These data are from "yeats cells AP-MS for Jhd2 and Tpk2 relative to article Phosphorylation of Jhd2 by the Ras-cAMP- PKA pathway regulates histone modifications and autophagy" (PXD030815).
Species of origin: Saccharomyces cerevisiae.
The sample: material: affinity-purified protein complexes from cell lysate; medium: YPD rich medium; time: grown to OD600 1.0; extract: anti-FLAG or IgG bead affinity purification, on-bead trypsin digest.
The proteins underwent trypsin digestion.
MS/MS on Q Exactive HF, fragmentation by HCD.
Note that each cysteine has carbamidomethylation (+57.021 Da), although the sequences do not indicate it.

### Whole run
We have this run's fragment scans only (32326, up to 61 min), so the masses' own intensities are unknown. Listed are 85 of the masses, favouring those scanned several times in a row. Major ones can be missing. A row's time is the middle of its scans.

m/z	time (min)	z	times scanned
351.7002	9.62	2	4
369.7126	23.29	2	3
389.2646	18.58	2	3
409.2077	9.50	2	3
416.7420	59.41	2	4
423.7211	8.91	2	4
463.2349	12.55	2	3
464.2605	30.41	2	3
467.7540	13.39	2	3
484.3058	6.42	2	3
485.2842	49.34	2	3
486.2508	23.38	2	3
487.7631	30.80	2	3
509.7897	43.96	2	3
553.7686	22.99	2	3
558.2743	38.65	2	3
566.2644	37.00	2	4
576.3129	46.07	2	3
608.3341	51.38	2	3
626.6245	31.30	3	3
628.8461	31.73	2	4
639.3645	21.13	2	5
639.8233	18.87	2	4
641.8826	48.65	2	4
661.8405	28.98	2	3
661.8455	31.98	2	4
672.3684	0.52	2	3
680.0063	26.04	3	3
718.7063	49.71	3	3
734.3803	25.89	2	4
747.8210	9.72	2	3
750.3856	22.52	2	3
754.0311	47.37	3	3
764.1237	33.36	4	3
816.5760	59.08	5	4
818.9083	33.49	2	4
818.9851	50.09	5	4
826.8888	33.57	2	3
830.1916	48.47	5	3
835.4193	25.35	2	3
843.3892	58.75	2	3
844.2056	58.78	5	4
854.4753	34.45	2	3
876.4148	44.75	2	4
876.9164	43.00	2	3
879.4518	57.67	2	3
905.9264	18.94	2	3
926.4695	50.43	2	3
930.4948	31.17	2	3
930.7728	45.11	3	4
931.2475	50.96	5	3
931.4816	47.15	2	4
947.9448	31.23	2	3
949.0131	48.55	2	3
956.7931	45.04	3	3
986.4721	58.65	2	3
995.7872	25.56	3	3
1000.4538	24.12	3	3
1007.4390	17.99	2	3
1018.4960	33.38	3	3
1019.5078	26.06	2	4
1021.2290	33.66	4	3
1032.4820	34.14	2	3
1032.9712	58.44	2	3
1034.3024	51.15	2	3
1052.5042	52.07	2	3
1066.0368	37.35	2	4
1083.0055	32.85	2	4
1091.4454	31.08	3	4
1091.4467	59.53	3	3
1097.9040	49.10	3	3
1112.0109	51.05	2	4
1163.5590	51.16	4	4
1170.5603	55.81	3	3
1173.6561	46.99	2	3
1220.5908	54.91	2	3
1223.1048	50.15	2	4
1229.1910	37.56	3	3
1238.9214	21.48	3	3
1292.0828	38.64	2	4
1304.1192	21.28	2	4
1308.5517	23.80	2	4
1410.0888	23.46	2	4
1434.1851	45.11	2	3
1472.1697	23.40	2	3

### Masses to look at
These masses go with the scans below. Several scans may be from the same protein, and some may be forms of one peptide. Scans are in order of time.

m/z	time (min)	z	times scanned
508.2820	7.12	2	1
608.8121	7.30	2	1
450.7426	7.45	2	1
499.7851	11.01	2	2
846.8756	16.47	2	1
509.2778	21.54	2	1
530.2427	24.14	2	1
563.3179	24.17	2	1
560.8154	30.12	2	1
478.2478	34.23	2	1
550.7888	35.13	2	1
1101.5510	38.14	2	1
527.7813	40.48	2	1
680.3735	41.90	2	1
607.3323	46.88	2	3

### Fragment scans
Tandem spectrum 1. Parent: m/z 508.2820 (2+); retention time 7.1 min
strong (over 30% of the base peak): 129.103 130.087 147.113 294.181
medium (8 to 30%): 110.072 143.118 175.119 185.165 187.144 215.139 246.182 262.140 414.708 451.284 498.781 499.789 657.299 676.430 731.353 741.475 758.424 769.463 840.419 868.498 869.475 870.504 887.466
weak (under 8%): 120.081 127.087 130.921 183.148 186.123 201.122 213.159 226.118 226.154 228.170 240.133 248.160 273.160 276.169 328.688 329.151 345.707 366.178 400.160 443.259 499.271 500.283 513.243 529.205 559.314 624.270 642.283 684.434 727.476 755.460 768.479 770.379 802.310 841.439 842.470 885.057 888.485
Assignments:
  110.072 imm(H)
  120.081 imm(F)
  129.103 y1-H2O
  130.087 y1-NH3
  147.113 y1
  228.170 y2-H2O
  240.133 b2-H2O
  246.182 y2
  329.151 b5²⁺
  366.178 DHI internal
  400.160 FDH internal
  499.271 parent-H2O²⁺
  513.243 FDHI internal
  529.205 EFDH internal
  657.299 b5
  758.424 y6
  770.379 b6
  887.466 y7
Likeliest peptide: KEFDHIVK
Assignment confidence: confident

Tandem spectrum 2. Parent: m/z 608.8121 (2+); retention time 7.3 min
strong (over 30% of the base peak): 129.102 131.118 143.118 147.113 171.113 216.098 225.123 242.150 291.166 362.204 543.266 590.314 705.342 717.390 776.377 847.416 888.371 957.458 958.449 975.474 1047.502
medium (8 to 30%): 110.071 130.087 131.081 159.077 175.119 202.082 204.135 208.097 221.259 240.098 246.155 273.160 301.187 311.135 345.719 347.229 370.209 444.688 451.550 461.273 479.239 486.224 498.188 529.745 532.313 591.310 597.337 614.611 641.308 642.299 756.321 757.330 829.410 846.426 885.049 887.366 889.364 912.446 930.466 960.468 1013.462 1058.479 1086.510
Assignments:
  129.102 y1-H2O
  130.087 y1-NH3
  131.081 AS-CO internal
  143.118 VA-CO internal
  147.113 y1
  159.077 AS internal
  171.113 VA internal
  204.135 y2
  216.098 ASG internal
  225.123 b2-NH3
  242.150 b2
  291.166 y3
  362.204 y4
  370.209 b3
  461.273 y5
  479.239 y10-H2O²⁺
  543.266 y11-H2O²⁺
  590.314 y6
  705.342 y7
  776.377 y8
  829.410 y9-H2O
  847.416 y9
  957.458 y10-H2O
  958.449 y10-NH3
  975.474 y10
  1086.510 y11-NH3
Likeliest peptide: IQQAADEVASGK
Assignment confidence: confident

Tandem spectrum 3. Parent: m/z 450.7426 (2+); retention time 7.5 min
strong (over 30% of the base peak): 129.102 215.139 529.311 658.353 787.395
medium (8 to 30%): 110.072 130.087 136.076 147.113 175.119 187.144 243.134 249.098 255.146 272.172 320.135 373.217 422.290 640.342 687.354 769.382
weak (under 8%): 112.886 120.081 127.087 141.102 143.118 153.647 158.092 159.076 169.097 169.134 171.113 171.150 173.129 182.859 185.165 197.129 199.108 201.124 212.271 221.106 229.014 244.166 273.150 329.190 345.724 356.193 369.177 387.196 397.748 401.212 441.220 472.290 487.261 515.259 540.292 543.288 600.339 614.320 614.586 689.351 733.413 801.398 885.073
Assignments:
  158.092 y1-NH3
  171.113 TP-CO internal
  173.129 VT-CO internal
  175.119 y1
  199.108 TP internal
  201.124 VT internal
  215.139 a2
  243.134 b2
  255.146 y2-NH3
  272.172 y2
  356.193 y3-NH3
  373.217 y3
  472.290 y4
  529.311 y5
  640.342 y6-H2O
  658.353 y6
  769.382 y7-H2O
  787.395 y7
Likeliest peptide: LEEGVTPR
Assignment confidence: confident

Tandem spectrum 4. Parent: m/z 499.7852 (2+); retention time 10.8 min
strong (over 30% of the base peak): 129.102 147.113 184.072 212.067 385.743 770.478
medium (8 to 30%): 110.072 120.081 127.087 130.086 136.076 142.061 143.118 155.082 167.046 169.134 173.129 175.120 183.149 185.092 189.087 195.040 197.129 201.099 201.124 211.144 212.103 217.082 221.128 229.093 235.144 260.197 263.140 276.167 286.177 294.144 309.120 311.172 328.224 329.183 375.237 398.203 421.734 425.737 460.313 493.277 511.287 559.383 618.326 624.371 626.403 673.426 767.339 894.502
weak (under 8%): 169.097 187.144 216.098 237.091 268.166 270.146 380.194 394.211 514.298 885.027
Assignments:
  129.102 y1-H2O
  130.086 y1-NH3
  147.113 y1
  201.099 a2
  212.067 b2-NH3
  229.093 b2
  260.197 y2
  309.120 b3-NH3
  311.172 PNV internal
  385.743 y7²⁺
  398.203 PNVS internal
  460.313 y4
  511.287 PNVSL internal
  559.383 y5
  624.371 PNVSLI internal
  673.426 y6
  770.478 y7
Likeliest peptide: NNPNVSLIK
Assignment confidence: confident

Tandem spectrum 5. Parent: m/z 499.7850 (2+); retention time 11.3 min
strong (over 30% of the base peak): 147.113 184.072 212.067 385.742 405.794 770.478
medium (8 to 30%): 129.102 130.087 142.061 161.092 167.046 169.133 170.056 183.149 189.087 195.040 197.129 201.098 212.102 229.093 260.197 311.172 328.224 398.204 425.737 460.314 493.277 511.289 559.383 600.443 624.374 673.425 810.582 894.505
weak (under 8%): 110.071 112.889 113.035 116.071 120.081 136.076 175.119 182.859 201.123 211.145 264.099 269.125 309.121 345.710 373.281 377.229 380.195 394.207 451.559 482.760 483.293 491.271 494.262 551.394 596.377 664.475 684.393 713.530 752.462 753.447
Same precursor as scan 4. Recurring here: scan 4's b2, y1, y2, y4, y5, y6, y7 and y7²⁺.
Assignments:
  129.102 y1-H2O
  130.087 y1-NH3
  147.113 y1
  201.098 a2
  201.123 SL internal
  212.067 b2-NH3
  212.102 NP internal
  229.093 b2
  260.197 y2
  309.121 b3-NH3
  311.172 PNV internal
  373.281 y3
  377.229 y7-NH3²⁺
  385.742 y7²⁺
  398.204 PNVS internal
  460.314 y4
  491.271 parent-NH3²⁺
  511.289 PNVSL internal
  559.383 y5
  624.374 PNVSLI internal
  673.425 y6
  752.462 y7-H2O
  753.447 y7-NH3
  770.478 y7
Likeliest peptide: NNPNVSLIK
Assignment confidence: confident

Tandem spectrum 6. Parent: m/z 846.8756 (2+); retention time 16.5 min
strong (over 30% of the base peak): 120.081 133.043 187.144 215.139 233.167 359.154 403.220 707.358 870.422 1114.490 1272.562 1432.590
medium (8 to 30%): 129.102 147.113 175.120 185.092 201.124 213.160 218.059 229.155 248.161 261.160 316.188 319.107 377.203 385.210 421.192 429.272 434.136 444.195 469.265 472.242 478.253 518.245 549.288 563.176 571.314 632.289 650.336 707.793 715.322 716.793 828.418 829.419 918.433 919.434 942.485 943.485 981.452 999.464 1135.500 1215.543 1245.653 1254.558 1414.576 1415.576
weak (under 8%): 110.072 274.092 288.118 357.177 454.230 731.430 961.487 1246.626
Assignments:
  120.081 imm(F)
  129.102 y1-H2O
  133.043 imm(C(cam))
  147.113 y1
  218.059 CG internal
  233.167 a2
  248.161 y2
  261.160 b2
  319.107 CGT internal
  377.203 y3
  421.192 b3
  434.136 CGTD internal
  478.253 y4
  549.288 y5
  650.336 y6
  707.358 y7
  707.793 y13-H2O²⁺
  716.793 y13²⁺
  870.422 y8
  981.452 y9-H2O
  999.464 y9
  1114.490 y10
  1215.543 y11
  1254.558 y12-H2O
  1272.562 y12
  1414.576 y13-H2O
  1415.576 y13-NH3
  1432.590 y13
Likeliest peptide: FICGTDEYGTATETK
Assignment confidence: confident

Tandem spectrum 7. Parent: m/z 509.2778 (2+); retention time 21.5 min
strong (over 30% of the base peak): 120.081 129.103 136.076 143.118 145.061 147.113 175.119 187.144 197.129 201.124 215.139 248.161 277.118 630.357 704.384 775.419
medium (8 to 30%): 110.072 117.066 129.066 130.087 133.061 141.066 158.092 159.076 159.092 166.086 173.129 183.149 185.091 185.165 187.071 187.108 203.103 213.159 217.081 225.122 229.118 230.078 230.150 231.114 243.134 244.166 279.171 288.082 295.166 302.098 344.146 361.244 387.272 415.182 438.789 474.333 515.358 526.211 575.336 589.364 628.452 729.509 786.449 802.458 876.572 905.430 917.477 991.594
Assignments:
  129.103 y1-H2O
  130.087 y1-NH3
  147.113 y1
  215.139 a2
  225.122 b2-H2O
  230.150 y2-H2O
  243.134 b2
  248.161 y2
  302.098 ADD internal
  344.146 DDL internal
  361.244 y3
  415.182 LADD internal
  474.333 y4
  526.211 b5-H2O
  589.364 y5
  704.384 y6
  775.419 y7
Likeliest peptide: ELADDLITK
Assignment confidence: confident

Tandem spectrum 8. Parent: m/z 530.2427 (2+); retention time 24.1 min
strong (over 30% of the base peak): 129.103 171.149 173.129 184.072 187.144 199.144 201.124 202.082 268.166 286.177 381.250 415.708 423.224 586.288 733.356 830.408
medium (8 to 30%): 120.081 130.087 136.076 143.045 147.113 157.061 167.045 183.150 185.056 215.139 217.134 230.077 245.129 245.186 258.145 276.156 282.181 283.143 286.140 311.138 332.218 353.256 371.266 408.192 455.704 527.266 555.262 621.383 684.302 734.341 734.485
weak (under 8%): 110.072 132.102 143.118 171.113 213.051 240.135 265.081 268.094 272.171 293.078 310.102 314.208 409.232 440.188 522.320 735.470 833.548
Assignments:
  120.081 imm(F)
  129.103 y1-H2O
  130.087 y1-NH3
  136.076 imm(Y)
  147.113 y1
  202.082 a2
  213.051 b2-NH3
  230.077 b2
  258.145 y2-H2O
  276.156 y2
  310.102 b3-NH3
  408.192 PFY internal
  415.708 y6²⁺
  423.224 y3
  555.262 PFYF internal
  586.288 y4
  684.302 PFYFE internal
  733.356 y5
  830.408 y6
Likeliest peptide: NDPFYFEK
Assignment confidence: confident

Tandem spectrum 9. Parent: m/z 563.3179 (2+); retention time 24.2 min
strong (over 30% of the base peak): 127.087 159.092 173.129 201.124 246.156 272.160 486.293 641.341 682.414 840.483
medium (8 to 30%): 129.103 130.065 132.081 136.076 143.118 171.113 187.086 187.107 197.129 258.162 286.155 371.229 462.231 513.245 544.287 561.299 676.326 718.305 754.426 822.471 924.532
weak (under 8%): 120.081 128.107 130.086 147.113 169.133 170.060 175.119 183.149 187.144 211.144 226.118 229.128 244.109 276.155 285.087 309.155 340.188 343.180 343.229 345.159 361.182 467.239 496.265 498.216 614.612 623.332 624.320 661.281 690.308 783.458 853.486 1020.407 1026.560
Assignments:
  129.103 y1-H2O
  130.086 y1-NH3
  147.113 y1
  159.092 imm(W)
  258.162 a2
  276.155 y2
  286.155 b2
  340.188 PLE internal
  343.180 b3
  345.159 WGT internal
  371.229 y3-H2O
  486.293 y4
  682.414 y6
  783.458 y7
  822.471 y8-H2O
  840.483 y8
  1026.560 y9
Likeliest peptide: VWGTPVPLEK
Assignment confidence: confident

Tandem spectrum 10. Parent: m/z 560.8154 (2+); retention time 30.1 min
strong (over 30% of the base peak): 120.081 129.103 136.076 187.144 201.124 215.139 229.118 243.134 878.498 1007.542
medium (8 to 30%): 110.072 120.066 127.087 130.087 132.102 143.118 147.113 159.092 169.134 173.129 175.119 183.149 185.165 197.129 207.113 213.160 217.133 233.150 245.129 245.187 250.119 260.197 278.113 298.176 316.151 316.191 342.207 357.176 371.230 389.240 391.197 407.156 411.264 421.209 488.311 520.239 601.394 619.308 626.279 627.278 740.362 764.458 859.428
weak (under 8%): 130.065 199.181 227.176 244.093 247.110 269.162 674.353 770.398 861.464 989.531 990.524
Assignments:
  129.103 y1-H2O
  130.087 y1-NH3
  136.076 imm(Y)
  147.113 y1
  185.165 LV-CO internal
  201.124 VE-CO internal
  213.160 LV internal
  215.139 a2
  229.118 VE internal
  243.134 b2
  244.093 EN internal
  250.119 NY-CO internal
  260.197 y2
  278.113 NY internal
  357.176 b3
  371.230 y3-H2O
  389.240 y3
  391.197 NYL internal
  407.156 ENY internal
  488.311 y4
  520.239 b4
  601.394 y5
  764.458 y6
  878.498 y7
  989.531 y8-H2O
  990.524 y8-NH3
  1007.542 y8
Likeliest peptide: IENYLVELK
Assignment confidence: confident

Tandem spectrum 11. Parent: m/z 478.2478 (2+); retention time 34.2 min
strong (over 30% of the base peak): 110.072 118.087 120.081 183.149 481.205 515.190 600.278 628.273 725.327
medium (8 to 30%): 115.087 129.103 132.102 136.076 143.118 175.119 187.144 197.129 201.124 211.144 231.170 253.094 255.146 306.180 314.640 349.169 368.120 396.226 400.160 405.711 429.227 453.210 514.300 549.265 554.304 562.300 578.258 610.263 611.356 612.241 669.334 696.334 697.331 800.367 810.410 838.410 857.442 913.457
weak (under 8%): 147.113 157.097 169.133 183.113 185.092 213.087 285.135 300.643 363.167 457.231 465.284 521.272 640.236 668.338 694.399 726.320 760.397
Assignments:
  110.072 imm(H)
  118.087 y1
  120.081 imm(F)
  201.124 a2
  231.170 y2
  314.640 b5²⁺
  363.167 b6²⁺
  368.120 DDH internal
  400.160 DHF internal
  453.210 a4
  481.205 b4
  515.190 DDHF internal
  600.278 a5
  610.263 b5-H2O
  628.273 b5
  697.331 a6
  725.327 b6
  810.410 a7
  838.410 b7
Likeliest peptide: LDDHFPLV
Assignment confidence: probable

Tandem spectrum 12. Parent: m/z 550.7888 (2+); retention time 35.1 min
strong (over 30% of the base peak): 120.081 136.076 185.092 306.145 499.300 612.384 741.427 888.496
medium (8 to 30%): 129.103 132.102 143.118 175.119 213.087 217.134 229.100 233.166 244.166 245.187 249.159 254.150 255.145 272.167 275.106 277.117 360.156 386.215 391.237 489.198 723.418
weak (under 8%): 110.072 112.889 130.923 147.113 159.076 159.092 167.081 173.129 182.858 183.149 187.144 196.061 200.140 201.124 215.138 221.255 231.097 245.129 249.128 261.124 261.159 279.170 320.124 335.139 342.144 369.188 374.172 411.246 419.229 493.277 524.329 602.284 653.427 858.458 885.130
Assignments:
  120.081 imm(F)
  175.119 y1
  185.092 a2
  213.087 b2
  217.134 PF-CO internal
  245.129 PF internal
  255.145 y2-NH3
  277.117 FE internal
  342.144 b3-H2O
  360.156 b3
  369.188 y3-NH3
  374.172 PFE internal
  386.215 y3
  489.198 b4
  493.277 y8²⁺
  499.300 y4
  602.284 b5
  612.384 y5
  723.418 y6-H2O
  741.427 y6
  888.496 y7
Likeliest peptide: DPFELINPR
Assignment confidence: confident

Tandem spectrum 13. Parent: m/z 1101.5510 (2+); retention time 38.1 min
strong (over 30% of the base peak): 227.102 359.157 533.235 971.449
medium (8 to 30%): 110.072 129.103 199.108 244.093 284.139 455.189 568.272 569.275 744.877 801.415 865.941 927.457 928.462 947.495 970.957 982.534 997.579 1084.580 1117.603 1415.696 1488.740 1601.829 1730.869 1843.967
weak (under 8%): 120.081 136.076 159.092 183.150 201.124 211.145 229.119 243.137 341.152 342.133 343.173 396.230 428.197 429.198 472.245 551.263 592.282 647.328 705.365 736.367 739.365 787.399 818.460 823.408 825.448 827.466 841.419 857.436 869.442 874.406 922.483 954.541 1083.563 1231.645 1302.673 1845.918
Assignments:
  110.072 imm(H)
  183.150 IP-CO internal
  199.108 PE-CO internal
  201.124 DI-CO internal
  211.145 IP internal
  227.102 PE internal
  229.119 DI internal
  243.137 IE internal
  244.093 y2-H2O
  341.152 y3-H2O
  342.133 y3-NH3
  359.157 y3
  429.198 GEIE internal
  472.245 y4
  592.282 b5
  705.365 b6
  736.367 b14-NH3²⁺
  744.877 b14²⁺
  801.415 b15²⁺
  818.460 b7
  857.436 b16-NH3²⁺
  865.941 b16²⁺
  922.483 b17²⁺
  947.495 b8
  1117.603 b10
  1231.645 b11
  1302.673 b12
  1488.740 b14
  1601.829 b15
  1730.869 b16
  1843.967 b17
  1845.918 y17-NH3
Likeliest peptide: KNPHDIIEGINAGEIEIPEN
Assignment confidence: confident

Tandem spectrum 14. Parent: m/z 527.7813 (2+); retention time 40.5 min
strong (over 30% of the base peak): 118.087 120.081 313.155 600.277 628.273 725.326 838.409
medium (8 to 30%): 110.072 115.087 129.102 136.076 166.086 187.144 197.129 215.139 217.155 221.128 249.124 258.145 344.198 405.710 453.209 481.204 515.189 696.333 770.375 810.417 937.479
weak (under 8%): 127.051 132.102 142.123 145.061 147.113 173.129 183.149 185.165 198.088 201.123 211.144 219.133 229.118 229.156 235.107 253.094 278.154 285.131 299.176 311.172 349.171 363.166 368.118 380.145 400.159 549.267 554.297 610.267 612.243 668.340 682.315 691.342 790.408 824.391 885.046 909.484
Compared with scan 11, the neutral mass is about 99.07 Da heavier. The peaks in common include that scan's b4, b5, b6, b6²⁺, b7 and y1.
Assignments:
  110.072 imm(H)
  118.087 y1
  120.081 imm(F)
  183.149 PL-CO internal
  201.123 a2
  211.144 PL internal
  217.155 y2
  229.118 b2
  253.094 DH internal
  363.166 b6²⁺
  368.118 DDH internal
  400.159 DHF internal
  453.209 a4
  481.204 b4
  515.189 DDHF internal
  600.277 a5
  610.267 b5-H2O
  628.273 b5
  725.326 b6
  810.417 a7
  838.409 b7
  909.484 a8
  937.479 b8
Likeliest peptide: LDDHFPLVV
Assignment confidence: confident

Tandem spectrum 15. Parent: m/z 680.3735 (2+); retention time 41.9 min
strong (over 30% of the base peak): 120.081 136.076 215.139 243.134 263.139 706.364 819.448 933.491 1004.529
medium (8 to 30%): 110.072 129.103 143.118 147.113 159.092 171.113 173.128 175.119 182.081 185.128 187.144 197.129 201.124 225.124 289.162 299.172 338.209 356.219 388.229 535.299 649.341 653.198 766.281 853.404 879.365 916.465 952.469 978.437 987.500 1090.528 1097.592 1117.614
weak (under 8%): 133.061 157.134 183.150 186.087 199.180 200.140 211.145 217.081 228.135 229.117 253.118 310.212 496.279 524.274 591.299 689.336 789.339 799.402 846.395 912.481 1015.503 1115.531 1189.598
Assignments:
  120.081 imm(F)
  143.118 LG-CO internal
  157.134 LA-CO internal
  171.113 LG internal
  175.119 y1
  185.128 LA internal
  186.087 AN internal
  200.140 NL-CO internal
  215.139 a2
  225.124 b2-H2O
  228.135 NL internal
  243.134 b2
  289.162 y2
  299.172 LAN internal
  338.209 b3-H2O
  356.219 b3
  388.229 y3
  524.274 b5-NH3
  535.299 y4
  649.341 y5
  689.336 y6-NH3
  706.364 y6
  819.448 y7
  916.465 y8-NH3
  933.491 y8
  987.500 y9-NH3
  1004.529 y9
  1117.614 y10
Likeliest peptide: ELLANLGNFVNR
Assignment confidence: confident

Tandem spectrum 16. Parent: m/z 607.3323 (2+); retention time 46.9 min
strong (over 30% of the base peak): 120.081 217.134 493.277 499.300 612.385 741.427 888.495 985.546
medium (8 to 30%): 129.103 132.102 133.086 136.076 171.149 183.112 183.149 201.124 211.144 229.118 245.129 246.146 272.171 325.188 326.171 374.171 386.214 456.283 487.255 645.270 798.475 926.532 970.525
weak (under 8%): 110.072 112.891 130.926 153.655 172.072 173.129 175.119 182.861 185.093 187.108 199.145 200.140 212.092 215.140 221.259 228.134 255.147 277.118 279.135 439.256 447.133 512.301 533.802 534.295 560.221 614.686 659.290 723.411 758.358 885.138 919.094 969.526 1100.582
Against scan 12, the neutral mass is about 113.09 Da heavier. Recurring here: scan 12's y1, y3, y4, y5, y6, y7 and y8²⁺. Shifted by that mass: that scan's b2 to 326.171 (b3 here).
Assignments:
  120.081 imm(F)
  175.119 y1
  200.140 IN-CO internal
  201.124 a2
  217.134 PF-CO internal
  228.134 IN internal
  229.118 b2
  245.129 PF internal
  255.147 y2-NH3
  272.171 y2
  277.118 FE internal
  325.188 INP internal
  326.171 b3
  374.171 PFE internal
  386.214 y3
  487.255 PFEL internal
  493.277 y8²⁺
  499.300 y4
  612.385 y5
  723.411 y6-H2O
  741.427 y6
  888.495 y7
  985.546 y8
  1100.582 y9
Likeliest peptide: LDPFELINPR
Assignment confidence: confident

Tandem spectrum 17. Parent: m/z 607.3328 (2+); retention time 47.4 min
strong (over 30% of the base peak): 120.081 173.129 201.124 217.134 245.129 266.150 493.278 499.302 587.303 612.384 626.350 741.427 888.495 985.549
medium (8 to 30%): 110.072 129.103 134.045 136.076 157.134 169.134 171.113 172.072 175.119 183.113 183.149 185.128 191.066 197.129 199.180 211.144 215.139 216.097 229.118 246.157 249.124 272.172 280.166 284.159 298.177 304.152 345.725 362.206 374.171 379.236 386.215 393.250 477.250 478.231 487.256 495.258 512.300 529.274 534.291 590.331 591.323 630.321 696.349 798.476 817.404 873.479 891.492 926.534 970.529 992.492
The same precursor as scan 16. Shared peaks include scan 16's y2, y3, y4, y5, y6, y7, y8 and y8²⁺.
Assignments:
  120.081 imm(F)
  175.119 y1
  201.124 a2
  229.118 b2
  272.172 y2
  298.177 a3
  374.171 PFE internal
  386.215 y3
  487.256 PFEL internal
  493.278 y8²⁺
  499.302 y4
  612.384 y5
  741.427 y6
  888.495 y7
  985.549 y8
Likeliest peptide: LDPFELINPR
Assignment confidence: confident

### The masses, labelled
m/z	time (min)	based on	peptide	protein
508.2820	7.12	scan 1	KEFDHIVK	FUM1
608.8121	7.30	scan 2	IQQAADEVASGK	FUM1
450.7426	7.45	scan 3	LEEGVTPR	MES1
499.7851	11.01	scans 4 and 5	NNPNVSLIK	RPL33A (or a close relative)
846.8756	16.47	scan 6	FICGTDEYGTATETK	MES1
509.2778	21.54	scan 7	ELADDLITK	RPN2
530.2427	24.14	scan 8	NDPFYFEK	ARO2
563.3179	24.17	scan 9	VWGTPVPLEK	MES1
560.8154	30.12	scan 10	IENYLVELK	MES1
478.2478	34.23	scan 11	LDDHFPLV	FUM1
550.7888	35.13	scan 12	DPFELINPR	MES1
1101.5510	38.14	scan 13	KNPHDIIEGINAGEIEIPEN	RPL12A
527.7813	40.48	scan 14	LDDHFPLVV	FUM1
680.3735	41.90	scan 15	ELLANLGNFVNR	MES1
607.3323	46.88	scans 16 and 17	LDPFELINPR	MES1

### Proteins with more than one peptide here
- Scans 1, 2, 11 and 14: 4 peptides of Fumarate hydratase, mitochondrial (FUM1, P08417). These scans cover residues 99-119 and 201-208 of its 488 residues.
- Scans 3, 6, 9, 10, 12, 15, 16 and 17: 7 peptides of Methionine--tRNA ligase, cytoplasmic (MES1, P00958). These scans cover residues 109-117, 239-253, 255-262, 357-366, 432-441 and 577-588 of its 751 residues.